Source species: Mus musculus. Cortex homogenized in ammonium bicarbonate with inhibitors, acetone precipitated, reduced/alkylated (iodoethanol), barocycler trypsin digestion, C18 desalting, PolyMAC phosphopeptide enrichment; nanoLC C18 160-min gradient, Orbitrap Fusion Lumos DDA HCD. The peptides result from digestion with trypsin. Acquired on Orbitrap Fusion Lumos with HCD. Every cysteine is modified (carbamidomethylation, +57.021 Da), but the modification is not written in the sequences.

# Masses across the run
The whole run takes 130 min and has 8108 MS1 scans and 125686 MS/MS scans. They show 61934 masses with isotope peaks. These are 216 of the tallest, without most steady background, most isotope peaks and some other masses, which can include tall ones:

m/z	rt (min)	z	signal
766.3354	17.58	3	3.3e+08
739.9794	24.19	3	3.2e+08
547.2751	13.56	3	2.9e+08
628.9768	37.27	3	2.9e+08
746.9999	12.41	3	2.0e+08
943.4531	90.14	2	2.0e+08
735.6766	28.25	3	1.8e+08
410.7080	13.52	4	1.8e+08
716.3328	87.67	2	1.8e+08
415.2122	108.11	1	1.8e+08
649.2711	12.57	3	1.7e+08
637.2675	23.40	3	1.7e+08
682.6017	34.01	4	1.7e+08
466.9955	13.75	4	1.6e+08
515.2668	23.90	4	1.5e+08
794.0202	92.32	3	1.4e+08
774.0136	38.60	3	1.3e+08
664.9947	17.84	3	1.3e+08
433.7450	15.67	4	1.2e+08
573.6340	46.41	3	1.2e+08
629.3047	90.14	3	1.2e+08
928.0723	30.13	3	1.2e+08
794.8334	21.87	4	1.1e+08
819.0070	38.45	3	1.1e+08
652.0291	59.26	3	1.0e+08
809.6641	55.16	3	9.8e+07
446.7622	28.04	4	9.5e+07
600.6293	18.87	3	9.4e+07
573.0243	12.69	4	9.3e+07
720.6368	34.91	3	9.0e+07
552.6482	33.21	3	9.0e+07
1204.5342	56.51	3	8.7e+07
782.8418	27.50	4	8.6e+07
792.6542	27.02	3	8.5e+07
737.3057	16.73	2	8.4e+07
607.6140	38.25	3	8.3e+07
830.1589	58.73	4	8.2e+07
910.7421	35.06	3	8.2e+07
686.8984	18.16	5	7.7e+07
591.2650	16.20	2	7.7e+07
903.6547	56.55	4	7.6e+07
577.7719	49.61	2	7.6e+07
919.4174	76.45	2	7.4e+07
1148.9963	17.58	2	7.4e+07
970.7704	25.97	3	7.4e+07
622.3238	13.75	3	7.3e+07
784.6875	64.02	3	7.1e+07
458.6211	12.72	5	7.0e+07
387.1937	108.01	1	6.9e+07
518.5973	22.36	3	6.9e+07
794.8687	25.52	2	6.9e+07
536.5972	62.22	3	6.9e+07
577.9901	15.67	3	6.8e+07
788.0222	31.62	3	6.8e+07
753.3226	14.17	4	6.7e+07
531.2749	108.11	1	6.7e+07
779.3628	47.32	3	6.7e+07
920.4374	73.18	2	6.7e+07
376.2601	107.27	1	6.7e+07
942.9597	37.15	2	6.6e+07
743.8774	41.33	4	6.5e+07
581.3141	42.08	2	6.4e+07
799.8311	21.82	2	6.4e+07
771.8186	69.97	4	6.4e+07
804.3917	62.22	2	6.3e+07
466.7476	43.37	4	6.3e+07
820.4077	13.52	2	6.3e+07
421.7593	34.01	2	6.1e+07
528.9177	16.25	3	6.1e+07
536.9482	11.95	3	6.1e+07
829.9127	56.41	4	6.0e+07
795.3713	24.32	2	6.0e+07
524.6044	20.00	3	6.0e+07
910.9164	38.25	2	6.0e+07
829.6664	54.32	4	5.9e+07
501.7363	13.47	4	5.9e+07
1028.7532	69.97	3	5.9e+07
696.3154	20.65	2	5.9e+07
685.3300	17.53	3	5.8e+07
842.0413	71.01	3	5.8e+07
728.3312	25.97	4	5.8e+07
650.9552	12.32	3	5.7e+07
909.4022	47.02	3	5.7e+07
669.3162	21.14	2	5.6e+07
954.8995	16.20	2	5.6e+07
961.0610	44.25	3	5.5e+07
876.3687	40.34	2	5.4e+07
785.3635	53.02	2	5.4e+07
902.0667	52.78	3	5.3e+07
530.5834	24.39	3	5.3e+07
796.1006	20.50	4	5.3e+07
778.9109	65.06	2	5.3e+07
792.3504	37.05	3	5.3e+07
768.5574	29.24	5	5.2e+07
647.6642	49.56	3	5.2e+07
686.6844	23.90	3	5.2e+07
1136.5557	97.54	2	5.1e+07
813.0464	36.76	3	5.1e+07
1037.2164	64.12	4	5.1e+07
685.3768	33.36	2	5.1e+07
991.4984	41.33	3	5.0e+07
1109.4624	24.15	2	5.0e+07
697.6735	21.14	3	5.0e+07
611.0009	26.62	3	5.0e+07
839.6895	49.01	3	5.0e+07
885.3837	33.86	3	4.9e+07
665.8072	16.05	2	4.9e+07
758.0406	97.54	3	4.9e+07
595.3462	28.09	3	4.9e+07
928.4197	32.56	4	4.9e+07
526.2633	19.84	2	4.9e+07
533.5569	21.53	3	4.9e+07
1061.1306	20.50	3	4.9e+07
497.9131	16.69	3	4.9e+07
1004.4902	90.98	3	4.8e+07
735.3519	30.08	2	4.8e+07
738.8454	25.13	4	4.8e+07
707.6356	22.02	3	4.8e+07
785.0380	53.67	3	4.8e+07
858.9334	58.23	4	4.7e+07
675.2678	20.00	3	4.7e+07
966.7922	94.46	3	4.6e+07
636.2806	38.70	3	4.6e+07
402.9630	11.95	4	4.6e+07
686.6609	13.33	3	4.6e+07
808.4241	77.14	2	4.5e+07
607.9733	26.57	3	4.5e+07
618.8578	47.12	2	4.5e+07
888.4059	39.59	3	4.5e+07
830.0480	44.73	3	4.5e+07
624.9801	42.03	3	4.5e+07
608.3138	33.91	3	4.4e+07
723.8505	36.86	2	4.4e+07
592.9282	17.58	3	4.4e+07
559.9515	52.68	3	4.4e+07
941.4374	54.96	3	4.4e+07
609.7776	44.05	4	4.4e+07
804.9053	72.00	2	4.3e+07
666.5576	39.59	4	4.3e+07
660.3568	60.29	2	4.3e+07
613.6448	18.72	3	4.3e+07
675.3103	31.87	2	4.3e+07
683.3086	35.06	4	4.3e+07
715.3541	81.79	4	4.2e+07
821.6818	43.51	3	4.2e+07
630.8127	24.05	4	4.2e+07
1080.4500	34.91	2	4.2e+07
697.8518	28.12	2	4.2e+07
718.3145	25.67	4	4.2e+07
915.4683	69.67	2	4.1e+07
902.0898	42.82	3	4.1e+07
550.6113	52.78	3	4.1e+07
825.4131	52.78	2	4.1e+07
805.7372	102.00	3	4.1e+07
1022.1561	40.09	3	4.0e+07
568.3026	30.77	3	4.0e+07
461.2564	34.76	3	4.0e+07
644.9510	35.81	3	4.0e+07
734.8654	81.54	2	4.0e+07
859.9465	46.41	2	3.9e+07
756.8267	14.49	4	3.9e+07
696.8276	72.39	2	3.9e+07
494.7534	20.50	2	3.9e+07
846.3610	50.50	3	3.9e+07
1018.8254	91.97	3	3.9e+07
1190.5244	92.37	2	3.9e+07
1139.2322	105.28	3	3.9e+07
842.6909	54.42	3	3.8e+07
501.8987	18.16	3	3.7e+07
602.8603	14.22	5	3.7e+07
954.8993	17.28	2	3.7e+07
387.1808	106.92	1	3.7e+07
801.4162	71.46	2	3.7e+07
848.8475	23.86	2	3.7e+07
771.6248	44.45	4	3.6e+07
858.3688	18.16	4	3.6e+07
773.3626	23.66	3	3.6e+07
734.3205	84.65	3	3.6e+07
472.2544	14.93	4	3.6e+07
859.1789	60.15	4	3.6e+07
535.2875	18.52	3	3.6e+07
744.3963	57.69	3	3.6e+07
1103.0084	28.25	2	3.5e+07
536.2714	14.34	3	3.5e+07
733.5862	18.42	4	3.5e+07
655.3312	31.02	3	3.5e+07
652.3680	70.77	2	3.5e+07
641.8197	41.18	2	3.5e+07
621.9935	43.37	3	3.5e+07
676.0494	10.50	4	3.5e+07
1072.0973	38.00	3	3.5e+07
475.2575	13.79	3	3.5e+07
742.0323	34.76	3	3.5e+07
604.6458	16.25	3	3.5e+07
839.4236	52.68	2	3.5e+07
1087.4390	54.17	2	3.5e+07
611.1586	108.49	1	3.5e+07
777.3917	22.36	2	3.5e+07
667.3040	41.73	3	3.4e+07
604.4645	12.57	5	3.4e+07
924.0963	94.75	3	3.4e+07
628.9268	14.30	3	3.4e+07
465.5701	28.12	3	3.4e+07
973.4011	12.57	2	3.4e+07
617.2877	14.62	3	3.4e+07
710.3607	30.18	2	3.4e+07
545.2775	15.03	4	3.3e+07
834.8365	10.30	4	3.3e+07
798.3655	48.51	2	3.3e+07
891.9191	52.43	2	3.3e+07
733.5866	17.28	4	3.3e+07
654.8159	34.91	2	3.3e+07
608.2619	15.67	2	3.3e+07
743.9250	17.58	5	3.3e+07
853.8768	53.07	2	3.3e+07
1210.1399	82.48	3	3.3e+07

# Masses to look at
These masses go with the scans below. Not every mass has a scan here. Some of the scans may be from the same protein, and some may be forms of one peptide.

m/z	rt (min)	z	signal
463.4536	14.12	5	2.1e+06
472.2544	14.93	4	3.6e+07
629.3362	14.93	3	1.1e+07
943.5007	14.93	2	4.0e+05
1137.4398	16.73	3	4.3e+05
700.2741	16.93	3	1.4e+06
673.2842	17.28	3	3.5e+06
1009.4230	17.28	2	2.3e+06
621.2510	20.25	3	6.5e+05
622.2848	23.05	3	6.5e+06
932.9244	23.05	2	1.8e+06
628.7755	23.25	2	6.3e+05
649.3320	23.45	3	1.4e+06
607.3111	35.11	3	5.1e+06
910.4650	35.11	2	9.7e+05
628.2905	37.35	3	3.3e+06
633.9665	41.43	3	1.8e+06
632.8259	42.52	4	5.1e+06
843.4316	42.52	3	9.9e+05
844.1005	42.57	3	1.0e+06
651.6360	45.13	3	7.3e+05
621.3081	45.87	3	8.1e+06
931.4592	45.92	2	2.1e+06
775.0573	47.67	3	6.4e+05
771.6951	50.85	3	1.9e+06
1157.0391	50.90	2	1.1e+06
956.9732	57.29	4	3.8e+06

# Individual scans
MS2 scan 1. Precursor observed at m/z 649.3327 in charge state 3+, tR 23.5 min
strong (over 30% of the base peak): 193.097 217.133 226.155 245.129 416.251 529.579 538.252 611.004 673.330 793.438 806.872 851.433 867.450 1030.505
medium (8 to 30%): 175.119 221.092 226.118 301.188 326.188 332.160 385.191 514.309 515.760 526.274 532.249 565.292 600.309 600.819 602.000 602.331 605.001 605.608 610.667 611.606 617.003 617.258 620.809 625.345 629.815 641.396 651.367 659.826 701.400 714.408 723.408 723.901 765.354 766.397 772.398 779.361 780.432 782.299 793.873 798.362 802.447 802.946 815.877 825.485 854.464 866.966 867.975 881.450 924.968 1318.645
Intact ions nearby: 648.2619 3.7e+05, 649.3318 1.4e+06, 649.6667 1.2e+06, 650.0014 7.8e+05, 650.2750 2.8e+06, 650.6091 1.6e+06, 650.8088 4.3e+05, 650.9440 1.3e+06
Sequence: PFSAPKPQTS[+79.9663]PSPKPATK
Probability correct: 75%
Alternatives: PFSAPKPQT[+79.9663]SPSPKPATK (15%)
The site of the modification is ambiguous.
From: Adenylyl cyclase-associated protein 1 (Cap1, P40124)
Peak identities (top candidate): a2 (217.133); b2 (245.129); y3-H2O (301.188); b3 (332.160); b4-H2O (385.191); y4 (416.251); y6 (641.396); y12++ (659.826); y14-H3PO4++ (723.408); y14++ (772.398); y16-H3PO4++ (802.447); y16-H3PO4++ isotope (802.946); y8 (825.485); y16++ (851.433); y17++ (924.968); y12 (1318.645)

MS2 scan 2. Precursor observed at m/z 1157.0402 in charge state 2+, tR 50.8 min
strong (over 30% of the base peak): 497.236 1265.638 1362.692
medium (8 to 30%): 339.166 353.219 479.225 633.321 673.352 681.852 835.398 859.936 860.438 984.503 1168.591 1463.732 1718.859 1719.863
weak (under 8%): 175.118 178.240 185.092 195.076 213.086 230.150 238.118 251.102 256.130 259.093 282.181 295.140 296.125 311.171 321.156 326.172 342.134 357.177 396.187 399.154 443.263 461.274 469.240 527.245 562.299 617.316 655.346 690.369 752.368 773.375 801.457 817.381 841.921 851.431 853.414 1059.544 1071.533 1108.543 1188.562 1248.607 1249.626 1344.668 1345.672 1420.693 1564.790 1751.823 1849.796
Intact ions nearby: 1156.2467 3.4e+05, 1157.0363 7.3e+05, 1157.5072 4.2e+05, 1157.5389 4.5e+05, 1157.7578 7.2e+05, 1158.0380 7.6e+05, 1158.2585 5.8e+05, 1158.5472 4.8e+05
Sequence: ASPTGT[+79.9663]PGTTPPPSPGGGVGGAAWR
Probability correct: 95%
From: Serine/threonine-protein kinase BRSK1 (Brsk1, Q5RJI5)
Peak identities: y1 (175.118); internal SP (185.092); b3-H2O (238.118); b3 (256.130); b4-H2O (339.166); b4 (357.177); b5-H2O (396.187); b6-H3PO4 (497.236); y6 (617.316); y14++ (633.321); y15++ (681.852); y19-NH3++ (851.431); b10-H3PO4 (853.414); y19++ (859.936); y19++ isotope (860.438); y11 (984.503); y12 (1071.533); y13 (1168.591); y14-NH3 (1248.607); y14 (1265.638); y15-H2O (1344.668); y15-NH3 (1345.672); y15 (1362.692); y16 (1463.732); y17 (1564.790); y19 (1718.859); y19 isotope (1719.863)

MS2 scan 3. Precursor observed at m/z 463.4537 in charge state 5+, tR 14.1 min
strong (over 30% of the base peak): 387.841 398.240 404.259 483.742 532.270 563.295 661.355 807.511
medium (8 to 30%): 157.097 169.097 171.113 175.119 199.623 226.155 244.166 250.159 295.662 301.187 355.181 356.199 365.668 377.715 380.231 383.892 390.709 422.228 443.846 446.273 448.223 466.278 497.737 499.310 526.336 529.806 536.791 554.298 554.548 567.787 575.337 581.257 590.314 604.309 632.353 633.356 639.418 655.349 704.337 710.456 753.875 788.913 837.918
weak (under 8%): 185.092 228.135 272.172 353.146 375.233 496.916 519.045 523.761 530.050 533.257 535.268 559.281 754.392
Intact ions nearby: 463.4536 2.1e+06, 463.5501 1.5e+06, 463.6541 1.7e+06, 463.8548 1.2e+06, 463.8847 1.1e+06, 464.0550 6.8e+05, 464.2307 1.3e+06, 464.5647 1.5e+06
Sequence: VAEKRTS[+79.9663]PSKPSSAPALKPGPK
Probability correct: 75%
Alternatives: VAEKRT[+79.9663]SPSKPSSAPALKPGPK (10%); anything else (15%)
The site of the modification is ambiguous.
From: Microtubule-associated protein 4 (Map4, P27546)
Peak identities (top candidate): b2 (171.113); y4++ (199.623); y2-H2O (226.155); y2 (244.166); y3 (301.187); b7-H3PO4++ (377.715); y4-H2O (380.231); y12+++ (383.892); y4 (398.240); y8++ (404.259); y5 (526.336); b15+++ (535.268); y12++ (575.337); y6 (639.418); y7 (710.456); b14++ (753.875); y8 (807.511); b16++ (837.918)

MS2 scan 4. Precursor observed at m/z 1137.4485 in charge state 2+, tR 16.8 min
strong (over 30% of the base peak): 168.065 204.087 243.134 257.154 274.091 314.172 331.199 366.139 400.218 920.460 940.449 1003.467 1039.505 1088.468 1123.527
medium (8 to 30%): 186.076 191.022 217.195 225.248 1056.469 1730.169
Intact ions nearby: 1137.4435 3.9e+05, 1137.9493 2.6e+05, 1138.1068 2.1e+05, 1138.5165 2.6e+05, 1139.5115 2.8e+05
Sequence: LEAVSHTSDM[+15.9949]HCGYGDS[+79.9663]PSK
Probability correct: 90%
From: Adenylyl cyclase-associated protein 1 (Cap1, P40124)
Peak identities: b2 (243.134); b3 (314.172); y3 (331.199); y4-H3PO4 (400.218); b9 (940.449); p-H3PO4++ (1088.468)

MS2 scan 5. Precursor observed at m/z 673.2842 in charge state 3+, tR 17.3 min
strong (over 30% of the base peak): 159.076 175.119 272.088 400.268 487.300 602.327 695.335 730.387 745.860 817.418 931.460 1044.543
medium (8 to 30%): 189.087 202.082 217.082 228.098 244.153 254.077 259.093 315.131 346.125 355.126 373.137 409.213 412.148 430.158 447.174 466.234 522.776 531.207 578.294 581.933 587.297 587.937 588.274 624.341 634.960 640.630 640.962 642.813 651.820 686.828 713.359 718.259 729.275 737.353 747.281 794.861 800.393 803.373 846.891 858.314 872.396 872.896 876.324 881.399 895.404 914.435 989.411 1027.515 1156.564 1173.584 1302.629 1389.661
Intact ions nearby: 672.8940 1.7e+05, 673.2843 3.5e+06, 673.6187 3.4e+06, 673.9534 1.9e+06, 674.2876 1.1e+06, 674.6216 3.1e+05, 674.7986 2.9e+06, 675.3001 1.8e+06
Sequence: SAS[+79.9663]SDTSEELNSQDSPKR
Probability correct: 95%
From: Na(+)/H(+) exchange regulatory cofactor NHE-RF1 (Nherf1, P70441)
Peak identities: b2 (159.076); y1 (175.119); internal TS (189.087); internal NS (202.082); internal DT (217.082); b3-H3PO4 (228.098); y4++ (244.153); internal EE (259.093); b4-H3PO4 (315.131); internal SEE (346.125); y3 (400.268); y7++ (409.213); b5-H3PO4 (430.158); internal TSEE (447.174); y8++ (466.234); y4 (487.300); y9++ (522.776); b6-H3PO4 (531.207); y10-H2O++ (578.294); y10++ (587.297); y5 (602.327); p-H3PO4+++ (640.630); p-H3PO4+++ isotope (640.962); y11-H2O++ (642.813); y11++ (651.820); y12-NH3++ (686.828); y12++ (695.335); y6-NH3 (713.359); y6 (730.387); y13-NH3++ (737.353); y13++ (745.860); b8-H3PO4 (747.281); y14-NH3++ (794.861); y7-NH3 (800.393); y14++ (803.373); y7 (817.418); y15++ (846.891); b9-H3PO4 (876.324); y16-H3PO4++ (881.399); y8-NH3 (914.435); y8 (931.460); b10-H3PO4 (989.411); y9-NH3 (1027.515); y9 (1044.543); y10-NH3 (1156.564); y10 (1173.584); y11 (1302.629); y12 (1389.661)

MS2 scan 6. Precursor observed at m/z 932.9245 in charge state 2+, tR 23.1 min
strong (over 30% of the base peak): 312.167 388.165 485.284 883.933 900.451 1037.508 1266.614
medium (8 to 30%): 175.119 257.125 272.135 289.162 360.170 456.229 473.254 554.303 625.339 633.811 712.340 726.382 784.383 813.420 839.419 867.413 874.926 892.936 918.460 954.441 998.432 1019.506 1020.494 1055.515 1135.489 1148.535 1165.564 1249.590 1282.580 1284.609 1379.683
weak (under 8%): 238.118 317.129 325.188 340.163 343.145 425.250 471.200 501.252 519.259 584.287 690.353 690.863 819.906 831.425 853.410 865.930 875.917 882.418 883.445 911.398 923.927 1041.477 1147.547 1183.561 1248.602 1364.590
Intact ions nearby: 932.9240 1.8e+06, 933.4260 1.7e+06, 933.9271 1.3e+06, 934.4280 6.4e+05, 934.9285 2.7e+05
Sequence: AGAGMITQHSSTAS[+79.9663]PVNR
Probability correct: 99%
From: SAFB-like transcription modulator (Sltm, Q8CH25)
Peak identities: y1 (175.119); b4 (257.125); y2-NH3 (272.135); y2 (289.162); internal GAGM (317.129); a5 (360.170); b5 (388.165); a6 (473.254); y4 (485.284); b6 (501.252); y10-H3PO4++ (519.259); y5-H3PO4 (554.303); b7-H2O (584.287); y6-H3PO4 (625.339); y12-H3PO4++ (633.811); y13-H3PO4++ (690.353); b8-H2O (712.340); y15-H3PO4++ (784.383); y8-H3PO4 (813.420); y16-H3PO4++ (819.906); a9 (839.419); b9 (867.413); p-H3PO4++ (883.933); y9-H3PO4 (900.451); y8 (911.398); b10 (954.441); y9 (998.432); y10-H3PO4 (1037.508); b11 (1041.477); y10 (1135.489); y11-H3PO4 (1165.564); y12-H3PO4 (1266.614); b14-H3PO4 (1282.580); y12 (1364.590)

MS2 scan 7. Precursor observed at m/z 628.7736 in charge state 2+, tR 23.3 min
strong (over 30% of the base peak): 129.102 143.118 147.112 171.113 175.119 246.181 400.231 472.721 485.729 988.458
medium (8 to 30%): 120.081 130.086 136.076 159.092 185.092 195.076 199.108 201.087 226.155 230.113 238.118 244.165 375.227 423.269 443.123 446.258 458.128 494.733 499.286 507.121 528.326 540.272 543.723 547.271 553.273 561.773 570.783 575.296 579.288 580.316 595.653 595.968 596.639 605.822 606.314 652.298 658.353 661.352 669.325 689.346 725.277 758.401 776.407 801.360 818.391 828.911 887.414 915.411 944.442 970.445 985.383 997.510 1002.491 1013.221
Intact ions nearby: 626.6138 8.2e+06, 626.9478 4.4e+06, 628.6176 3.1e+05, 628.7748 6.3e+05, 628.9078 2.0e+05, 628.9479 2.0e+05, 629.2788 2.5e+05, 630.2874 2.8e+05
Sequence: GITS[+79.9663]ENEAEVK
Probability correct: 98%
From: Wolframin (Wfs1, P56695)
Peak identities: y1-H2O (129.102); y1-NH3 (130.086); a2 (143.118); y1 (147.112); b2 (171.113); a3 (244.165); y2 (246.181); y3 (375.227); y4 (446.258); y9-H3PO4++ (494.733); y9++ (543.723); y5 (575.296); y6 (689.346); y7-NH3 (801.360); y7 (818.391); y8-H3PO4 (887.414); y8 (985.383); y9-H3PO4 (988.458)

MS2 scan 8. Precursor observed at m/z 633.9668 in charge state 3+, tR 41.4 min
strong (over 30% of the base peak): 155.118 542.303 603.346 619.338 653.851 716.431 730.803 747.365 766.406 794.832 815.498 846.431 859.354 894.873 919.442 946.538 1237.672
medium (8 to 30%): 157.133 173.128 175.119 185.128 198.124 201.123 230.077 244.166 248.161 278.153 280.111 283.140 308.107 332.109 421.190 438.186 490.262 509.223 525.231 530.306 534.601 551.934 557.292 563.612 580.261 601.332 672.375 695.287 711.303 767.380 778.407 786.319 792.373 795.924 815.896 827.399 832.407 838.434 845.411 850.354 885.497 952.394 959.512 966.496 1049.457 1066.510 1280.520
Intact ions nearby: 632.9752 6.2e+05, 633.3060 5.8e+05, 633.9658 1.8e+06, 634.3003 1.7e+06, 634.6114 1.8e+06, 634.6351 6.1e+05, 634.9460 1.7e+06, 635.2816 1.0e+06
Sequence: ISS[+79.9663]KS[+79.9663]PGHMVILNQTK
Probability correct: 85%
Alternatives: IS[+79.9663]SKS[+79.9663]PGHMVILNQTK (10%)
The site of the modification is ambiguous.
From: SAFB-like transcription modulator (Sltm, Q8CH25)
Peak identities (top candidate): a2 (173.128); b2 (201.123); y2 (248.161); b5++ (332.109); y4 (490.262); y9++ (542.303); y5 (603.346); y11++ (619.338); y12-H3PO4++ (653.851); y6 (716.431); y7 (815.498); y8 (946.538); y11 (1237.672); b11-NH3 (1280.520)

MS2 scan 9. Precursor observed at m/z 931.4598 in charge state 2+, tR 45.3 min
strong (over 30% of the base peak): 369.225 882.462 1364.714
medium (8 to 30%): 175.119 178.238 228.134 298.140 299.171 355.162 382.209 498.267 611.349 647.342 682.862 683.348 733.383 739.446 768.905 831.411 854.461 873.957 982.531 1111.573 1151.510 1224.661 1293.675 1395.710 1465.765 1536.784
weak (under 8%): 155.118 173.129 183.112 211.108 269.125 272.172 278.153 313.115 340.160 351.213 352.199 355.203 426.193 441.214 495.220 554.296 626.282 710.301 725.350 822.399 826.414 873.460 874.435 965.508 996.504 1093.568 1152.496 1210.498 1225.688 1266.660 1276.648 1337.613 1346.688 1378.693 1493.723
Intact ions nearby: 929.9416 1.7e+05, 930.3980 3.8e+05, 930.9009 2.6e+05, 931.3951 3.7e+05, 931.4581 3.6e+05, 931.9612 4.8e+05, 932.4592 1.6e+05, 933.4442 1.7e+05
Sequence: LNATAS[+79.9663]LEQDKIEPPR
Probability correct: 99%
From: Wolframin (Wfs1, P56695)
Peak identities: y1 (175.119); b2-NH3 (211.108); b2 (228.134); y2 (272.172); b3 (299.171); y3-H2O (351.213); y3-NH3 (352.199); y3 (369.225); b4-H2O (382.209); y4 (498.267); y5 (611.349); b11++ (626.282); y11-H3PO4++ (647.342); y12-H3PO4++ (682.862); y13-H3PO4++ (733.383); y6 (739.446); y14-H3PO4++ (768.905); p-H3PO4++ (882.462); y8-NH3 (965.508); y8 (982.531); y9-H2O (1093.568); y9 (1111.573); y10 (1224.661); b12-H3PO4 (1266.660); y11-H3PO4 (1293.675); y12-H3PO4 (1364.714); b13-H3PO4 (1395.710); y13-H3PO4 (1465.765)

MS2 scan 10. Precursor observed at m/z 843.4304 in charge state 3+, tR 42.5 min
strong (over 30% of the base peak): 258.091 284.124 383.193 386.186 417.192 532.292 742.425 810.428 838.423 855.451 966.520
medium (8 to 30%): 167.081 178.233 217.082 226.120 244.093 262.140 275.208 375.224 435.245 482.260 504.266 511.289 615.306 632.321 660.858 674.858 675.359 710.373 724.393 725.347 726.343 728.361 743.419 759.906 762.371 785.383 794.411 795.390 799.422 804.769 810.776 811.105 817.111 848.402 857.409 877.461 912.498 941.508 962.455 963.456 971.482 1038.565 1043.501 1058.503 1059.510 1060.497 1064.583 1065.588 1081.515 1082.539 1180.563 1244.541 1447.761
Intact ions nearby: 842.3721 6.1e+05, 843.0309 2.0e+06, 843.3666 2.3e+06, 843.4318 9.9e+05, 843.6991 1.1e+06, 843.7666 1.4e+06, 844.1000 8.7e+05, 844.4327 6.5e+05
Sequence: MERPGPGIKPGEVVATS[+79.9663]PLPCKK
Probability correct: 95%
From: Inositol-3-phosphate synthase 1 (Isyna1, Q9JHU9)
Peak identities: internal PC (258.091); y2 (275.208); internal PGE (284.124); internal PGEV (383.193); internal PCK (386.186); b3 (417.192); y3 (435.245); internal PGEVV (482.260); y4 (532.292); b13++ (674.858); b13++ isotope (675.359); b14++ (724.393); b7 (725.347); y6 (742.425); b15++ (759.906); b16++ (810.428); p-H3PO4+++ (810.776); p-H3PO4+++ isotope (811.105); b8 (838.423); y8-H3PO4 (912.498); b9 (966.520); y9 (1081.515); y10 (1180.563); b14 (1447.761)

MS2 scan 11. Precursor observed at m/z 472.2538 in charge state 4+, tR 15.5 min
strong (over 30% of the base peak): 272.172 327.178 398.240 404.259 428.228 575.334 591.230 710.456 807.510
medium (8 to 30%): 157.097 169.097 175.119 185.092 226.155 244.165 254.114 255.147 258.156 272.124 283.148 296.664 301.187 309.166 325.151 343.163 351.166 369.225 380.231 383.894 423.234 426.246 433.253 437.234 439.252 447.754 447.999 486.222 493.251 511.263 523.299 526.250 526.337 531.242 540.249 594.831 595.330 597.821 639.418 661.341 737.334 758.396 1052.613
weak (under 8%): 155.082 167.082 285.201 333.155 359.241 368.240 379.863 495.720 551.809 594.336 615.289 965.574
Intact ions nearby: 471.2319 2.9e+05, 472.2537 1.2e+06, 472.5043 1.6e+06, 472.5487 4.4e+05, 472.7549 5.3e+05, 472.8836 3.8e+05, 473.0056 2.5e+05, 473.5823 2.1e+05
Sequence: RTS[+79.9663]PSKPSSAPALKPGPK
Probability correct: 95%
From: Microtubule-associated protein 4 (Map4, P27546)
Peak identities: internal PG (155.082); internal PS-CO (157.097); internal PS-H2O (167.082); internal AP (169.097); internal PS (185.092); y2-H2O (226.155); y2 (244.165); internal PSS-H2O (254.114); b2 (258.156); internal PSS (272.124); y3 (301.187); b3-H3PO4 (327.178); internal PSSA (343.163); y4-H2O (380.231); y12+++ (383.894); y4 (398.240); y8++ (404.259); p-H3PO4++++ (447.754); b9-H2O++ (495.720); b5-H3PO4 (511.263); y5 (526.337); b10-H2O++ (531.242); b10++ (540.249); y12++ (575.334); b5-H2O (591.230); b12-H2O++ (615.289); y6 (639.418); y7 (710.456); b6 (737.334); y8 (807.510); y10 (965.574); y11 (1052.613)

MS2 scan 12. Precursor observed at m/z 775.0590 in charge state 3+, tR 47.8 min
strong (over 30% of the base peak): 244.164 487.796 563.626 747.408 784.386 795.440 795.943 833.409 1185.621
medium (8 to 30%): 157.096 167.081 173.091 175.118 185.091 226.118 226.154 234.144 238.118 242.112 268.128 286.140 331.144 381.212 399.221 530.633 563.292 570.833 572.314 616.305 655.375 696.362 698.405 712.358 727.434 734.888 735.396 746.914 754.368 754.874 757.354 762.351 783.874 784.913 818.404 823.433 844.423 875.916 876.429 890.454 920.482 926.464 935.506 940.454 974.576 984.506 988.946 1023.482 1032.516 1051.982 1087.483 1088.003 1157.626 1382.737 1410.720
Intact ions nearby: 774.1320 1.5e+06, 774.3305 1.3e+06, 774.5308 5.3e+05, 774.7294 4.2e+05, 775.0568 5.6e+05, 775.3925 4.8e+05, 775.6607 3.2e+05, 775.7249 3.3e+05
Sequence: ATSPSTLVSTGPSSRS[+79.9663]PATTLPK
Probability correct: 50%
Alternatives: ATSPSTLVSTGPSS[+79.9663]RSPATTLPK (10%); ATSPSTLVS[+79.9663]TGPSSRSPATTLPK (10%); ATSPSTLVST[+79.9663]GPSSRSPATTLPK (10%); anything else (20%)
The site of the modification is ambiguous.
From: Microtubule-associated protein 4 (Map4, P27546), if the peptide is right
Peak identities (top candidate): b2 (173.091); y2-H2O (226.154); b3-H2O (242.112); y2 (244.164); y7 (727.434); y15-H3PO4++ (734.888); y15-H3PO4++ isotope (735.396); y15++ (783.874); y16++ (833.409); y20++ (1032.516)

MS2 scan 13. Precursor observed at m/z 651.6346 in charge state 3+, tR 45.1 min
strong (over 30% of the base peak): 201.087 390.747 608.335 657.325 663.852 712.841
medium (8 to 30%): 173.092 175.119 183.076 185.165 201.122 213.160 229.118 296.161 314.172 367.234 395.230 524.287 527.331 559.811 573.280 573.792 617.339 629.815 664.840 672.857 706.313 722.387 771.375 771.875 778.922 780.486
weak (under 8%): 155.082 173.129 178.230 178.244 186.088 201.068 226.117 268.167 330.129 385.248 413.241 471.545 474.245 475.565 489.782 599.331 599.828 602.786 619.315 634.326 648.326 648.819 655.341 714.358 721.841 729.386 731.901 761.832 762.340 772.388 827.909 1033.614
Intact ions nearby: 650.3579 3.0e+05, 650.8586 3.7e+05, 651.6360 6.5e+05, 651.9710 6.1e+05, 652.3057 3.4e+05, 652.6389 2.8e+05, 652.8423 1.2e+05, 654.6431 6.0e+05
Sequence: EALVEPAS[+79.9663]ES[+79.9663]PRPALAR
Probability correct: 99%
From: Na(+)/H(+) exchange regulatory cofactor NHE-RF1 (Nherf1, P70441)
Peak identities: a2 (173.092); y1 (175.119); b2-H2O (183.076); b2 (201.087); b3-H2O (296.161); b3 (314.172); a4 (385.248); y7++ (390.747); b4-H2O (395.230); b4 (413.241); y8++ (474.245); y9-H3PO4++ (489.782); y5 (527.331); y10-H3PO4++ (573.280); y12-H3PO4++ (657.325); y12++ (706.313); y13-H3PO4++ (721.841); y13-H2O++ (761.832); y13-H2O++ isotope (762.340); y14-H3PO4++ (771.375); y14-H3PO4++ isotope (771.875); y7 (780.486)

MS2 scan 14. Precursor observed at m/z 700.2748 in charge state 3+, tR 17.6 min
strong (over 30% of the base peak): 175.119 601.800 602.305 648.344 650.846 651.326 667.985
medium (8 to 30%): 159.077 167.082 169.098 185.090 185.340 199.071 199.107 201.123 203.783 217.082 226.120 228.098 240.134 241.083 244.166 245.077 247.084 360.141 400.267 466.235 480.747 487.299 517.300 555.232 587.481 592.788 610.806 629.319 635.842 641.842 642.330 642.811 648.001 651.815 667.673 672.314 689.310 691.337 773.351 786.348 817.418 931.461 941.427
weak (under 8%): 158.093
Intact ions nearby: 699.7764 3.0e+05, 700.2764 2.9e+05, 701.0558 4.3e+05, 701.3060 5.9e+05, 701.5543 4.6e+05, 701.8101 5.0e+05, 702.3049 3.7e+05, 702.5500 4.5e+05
Sequence: SAS[+79.9663]S[+79.9663]DTSEELNSQDSPKR with an M+1 precursor
Probability correct: 25%
Alternatives: SAS[+79.9663]SDT[+79.9663]SEELNSQDSPKR with an M+1 precursor (15%); SAS[+79.9663]SDTS[+79.9663]EELNSQDSPKR with an M+1 precursor (15%); SASS[+79.9663]DT[+79.9663]SEELNSQDSPKR with an M+1 precursor (10%); anything else (35%)
The site of the modification is ambiguous.
From: Na(+)/H(+) exchange regulatory cofactor NHE-RF1 (Nherf1, P70441), if the peptide is right
Peak identities (top candidate): y1-NH3 (158.093); b2 (159.077); y1 (175.119); b3-H3PO4 (228.098); y3 (400.267); y8++ (466.235); y4 (487.299); y11-H2O++ (642.811); y11++ (651.815); y7 (817.418); y8 (931.461)

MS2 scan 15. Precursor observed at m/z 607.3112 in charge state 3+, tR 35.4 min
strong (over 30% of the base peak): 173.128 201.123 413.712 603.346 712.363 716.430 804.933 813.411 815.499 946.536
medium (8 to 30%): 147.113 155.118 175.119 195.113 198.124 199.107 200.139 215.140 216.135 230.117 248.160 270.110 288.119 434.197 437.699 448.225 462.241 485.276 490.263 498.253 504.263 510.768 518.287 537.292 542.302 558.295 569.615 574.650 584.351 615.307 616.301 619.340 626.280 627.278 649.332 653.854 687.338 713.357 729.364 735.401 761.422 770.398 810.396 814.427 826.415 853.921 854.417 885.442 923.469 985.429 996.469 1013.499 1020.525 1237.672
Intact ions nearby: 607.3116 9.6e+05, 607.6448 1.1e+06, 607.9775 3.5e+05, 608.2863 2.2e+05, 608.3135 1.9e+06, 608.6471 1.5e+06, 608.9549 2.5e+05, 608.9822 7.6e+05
Relative to scan 8, this peptide measures about 79.97 Da lighter. Shared peaks include scan 8's y4, y5, y6, y7, y8, y9++, y11 and y11++.
Sequence: ISSKS[+79.9663]PGHMVILNQTK
Probability correct: 98%
From: SAFB-like transcription modulator (Sltm, Q8CH25)
Peak identities: y1 (147.113); a2 (173.128); b2 (201.123); y2 (248.160); b5-H3PO4 (485.276); y4 (490.263); y9++ (542.302); y15+++ (569.615); p-H3PO4+++ (574.650); y5 (603.346); y11++ (619.340); y12-H3PO4++ (653.854); y6 (716.430); y15-H3PO4++ (804.933); y14++ (810.396); y7 (815.499); y15++ (853.921); y15++ isotope (854.417); y8 (946.536); y11 (1237.672)

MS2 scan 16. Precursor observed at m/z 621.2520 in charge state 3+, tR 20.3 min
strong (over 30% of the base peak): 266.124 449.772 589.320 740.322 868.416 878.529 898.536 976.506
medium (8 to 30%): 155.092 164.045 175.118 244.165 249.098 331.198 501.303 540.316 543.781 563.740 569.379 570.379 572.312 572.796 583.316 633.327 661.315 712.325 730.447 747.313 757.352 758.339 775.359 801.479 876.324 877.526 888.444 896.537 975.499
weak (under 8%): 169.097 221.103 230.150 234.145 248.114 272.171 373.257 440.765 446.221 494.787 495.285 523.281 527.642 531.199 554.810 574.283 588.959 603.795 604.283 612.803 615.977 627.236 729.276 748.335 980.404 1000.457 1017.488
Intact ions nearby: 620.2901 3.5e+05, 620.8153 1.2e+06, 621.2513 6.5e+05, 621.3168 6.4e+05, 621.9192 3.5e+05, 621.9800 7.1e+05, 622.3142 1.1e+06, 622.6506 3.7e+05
Sequence: S[+79.9663]ASSDTSEELNSQDSPK
Probability correct: 40%
Alternatives: SASS[+79.9663]DTSEELNSQDSPK (20%); SAS[+79.9663]SDTSEELNSQDSPK (10%); SASSDT[+79.9663]SEELNSQDSPK (10%); anything else (20%)
The site of the modification is ambiguous.
From: Na(+)/H(+) exchange regulatory cofactor NHE-RF1 (Nherf1, P70441), if the peptide is right
Peak identities (top candidate): y2 (244.165); y3 (331.198); y4 (446.221); y5 (574.283); y6 (661.315); y7-H2O (757.352); y7-NH3 (758.339); y7 (775.359); b9-H3PO4 (876.324); y8 (888.444); y9-NH3 (1000.457); y9 (1017.488)

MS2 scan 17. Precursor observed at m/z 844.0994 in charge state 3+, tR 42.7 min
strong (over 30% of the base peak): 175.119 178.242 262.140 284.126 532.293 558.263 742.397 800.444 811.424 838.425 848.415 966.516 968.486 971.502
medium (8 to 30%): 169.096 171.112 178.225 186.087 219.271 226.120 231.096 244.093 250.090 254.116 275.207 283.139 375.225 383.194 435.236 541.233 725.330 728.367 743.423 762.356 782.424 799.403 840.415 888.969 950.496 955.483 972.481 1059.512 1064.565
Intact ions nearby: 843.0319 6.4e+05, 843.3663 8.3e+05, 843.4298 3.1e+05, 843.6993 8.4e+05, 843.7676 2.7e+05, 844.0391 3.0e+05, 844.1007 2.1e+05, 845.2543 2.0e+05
Sequence: MERPGPGIKPGEVVATS[+79.9663]PLPCKK with an M+2 precursor
Probability correct: 60%
Alternatives: MERPGPGIKPGEVVAT[+79.9663]SPLPCKK with an M+2 precursor (30%); anything else (10%)
The site of the modification is ambiguous.
From: Inositol-3-phosphate synthase 1 (Isyna1, Q9JHU9)
Peak identities (top candidate): y2 (275.207); y3 (435.236); y4 (532.293); b7 (725.330); b8 (838.425); b9 (966.516)

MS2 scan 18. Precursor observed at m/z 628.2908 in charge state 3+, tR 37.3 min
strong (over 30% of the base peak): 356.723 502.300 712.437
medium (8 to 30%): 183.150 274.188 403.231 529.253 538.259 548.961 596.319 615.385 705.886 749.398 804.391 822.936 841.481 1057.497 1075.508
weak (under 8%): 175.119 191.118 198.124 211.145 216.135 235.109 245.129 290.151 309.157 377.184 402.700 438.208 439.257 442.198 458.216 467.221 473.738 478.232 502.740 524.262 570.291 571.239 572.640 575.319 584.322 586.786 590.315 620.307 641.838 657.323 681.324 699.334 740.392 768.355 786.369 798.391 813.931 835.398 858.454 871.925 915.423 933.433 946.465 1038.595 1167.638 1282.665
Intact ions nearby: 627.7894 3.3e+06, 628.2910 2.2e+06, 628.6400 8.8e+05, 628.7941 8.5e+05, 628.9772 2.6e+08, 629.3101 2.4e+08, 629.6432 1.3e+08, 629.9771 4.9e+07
Sequence: RNTTPT[+79.9663]GAAPPAGM[+15.9949]TSTR
Probability correct: 35%
Alternatives: RNTT[+79.9663]PTGAAPPAGM[+15.9949]TSTR (30%); RNT[+79.9663]TPTGAAPPAGM[+15.9949]TSTR (10%); anything else (25%)
The site of the modification is ambiguous.
From: Microtubule-associated protein 4 (Map4, P27546), if the peptide is right
Peak identities (top candidate): y1 (175.119); y9-H2O++ (458.216); y9++ (467.221); y10++ (502.740); y11-H2O++ (529.253); y11++ (538.259); b5 (570.291); y9-H2O (915.423); y9 (933.433); y11-H2O (1057.497); y11 (1075.508)

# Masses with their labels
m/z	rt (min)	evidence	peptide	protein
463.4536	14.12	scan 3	VAEKRTS[+79.9663]PSKPSSAPALKPGPK (site uncertain)	Map4
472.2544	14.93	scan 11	RTS[+79.9663]PSKPSSAPALKPGPK	Map4
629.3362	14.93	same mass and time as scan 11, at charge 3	RTS[+79.9663]PSKPSSAPALKPGPK	Map4
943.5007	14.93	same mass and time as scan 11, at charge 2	RTS[+79.9663]PSKPSSAPALKPGPK	Map4
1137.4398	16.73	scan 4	LEAVSHTSDM[+15.9949]HCGYGDS[+79.9663]PSK	Cap1
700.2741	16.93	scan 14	SAS[+79.9663]S[+79.9663]DTSEELNSQDSPKR with an M+1 precursor (only a guess)	Nherf1, if the peptide is right
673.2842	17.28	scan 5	SAS[+79.9663]SDTSEELNSQDSPKR	Nherf1
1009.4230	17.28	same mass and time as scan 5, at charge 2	SAS[+79.9663]SDTSEELNSQDSPKR	Nherf1
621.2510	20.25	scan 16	S[+79.9663]ASSDTSEELNSQDSPK (only a guess)	Nherf1, if the peptide is right
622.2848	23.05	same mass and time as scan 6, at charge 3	AGAGMITQHSSTAS[+79.9663]PVNR	Sltm
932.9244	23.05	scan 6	AGAGMITQHSSTAS[+79.9663]PVNR	Sltm
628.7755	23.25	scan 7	GITS[+79.9663]ENEAEVK	Wfs1
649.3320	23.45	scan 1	PFSAPKPQTS[+79.9663]PSPKPATK (site uncertain)	Cap1
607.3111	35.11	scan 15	ISSKS[+79.9663]PGHMVILNQTK	Sltm
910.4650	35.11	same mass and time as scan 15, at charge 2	ISSKS[+79.9663]PGHMVILNQTK	Sltm
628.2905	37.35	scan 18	RNTTPT[+79.9663]GAAPPAGM[+15.9949]TSTR (only a guess)	Map4, if the peptide is right
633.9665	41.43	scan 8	ISS[+79.9663]KS[+79.9663]PGHMVILNQTK (site uncertain)	Sltm
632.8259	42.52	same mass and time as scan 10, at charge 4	MERPGPGIKPGEVVATS[+79.9663]PLPCKK	Isyna1
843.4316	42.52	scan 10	MERPGPGIKPGEVVATS[+79.9663]PLPCKK	Isyna1
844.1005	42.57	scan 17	MERPGPGIKPGEVVATS[+79.9663]PLPCKK with an M+2 precursor (site uncertain)	Isyna1
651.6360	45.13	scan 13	EALVEPAS[+79.9663]ES[+79.9663]PRPALAR	Nherf1
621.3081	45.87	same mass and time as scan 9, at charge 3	LNATAS[+79.9663]LEQDKIEPPR	Wfs1
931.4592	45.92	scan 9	LNATAS[+79.9663]LEQDKIEPPR	Wfs1
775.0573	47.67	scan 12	ATSPSTLVSTGPSSRS[+79.9663]PATTLPK (only a guess)	Map4, if the peptide is right
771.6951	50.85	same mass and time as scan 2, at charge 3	ASPTGT[+79.9663]PGTTPPPSPGGGVGGAAWR	Brsk1
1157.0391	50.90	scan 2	ASPTGT[+79.9663]PGTTPPPSPGGGVGGAAWR	Brsk1
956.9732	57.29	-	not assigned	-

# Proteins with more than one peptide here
- Scans 1 and 4: 2 peptides of Adenylyl cyclase-associated protein 1 (Cap1, P40124). These scans cover residues 18-37 and 298-315 of its 474 residues.
- Scans 3 and 11: 2 peptides of Microtubule-associated protein 4 (Map4, P27546). These scans cover residues 754-775 of its 1125 residues. Scans 12 and 18 may belong here too.
- Scans 5 and 13: 2 peptides of Na(+)/H(+) exchange regulatory cofactor NHE-RF1 (Nherf1, P70441). These scans cover residues 266-300 of its 355 residues. Scans 14 and 16 may belong here too.
- Scans 6, 8 and 15: 2 peptides of SAFB-like transcription modulator (Sltm, Q8CH25). These scans cover residues 548-563 and 986-1003 of its 1031 residues.
- Scans 7 and 9: 2 peptides of Wolframin (Wfs1, P56695). These scans cover residues 27-42 and 155-165 of its 890 residues.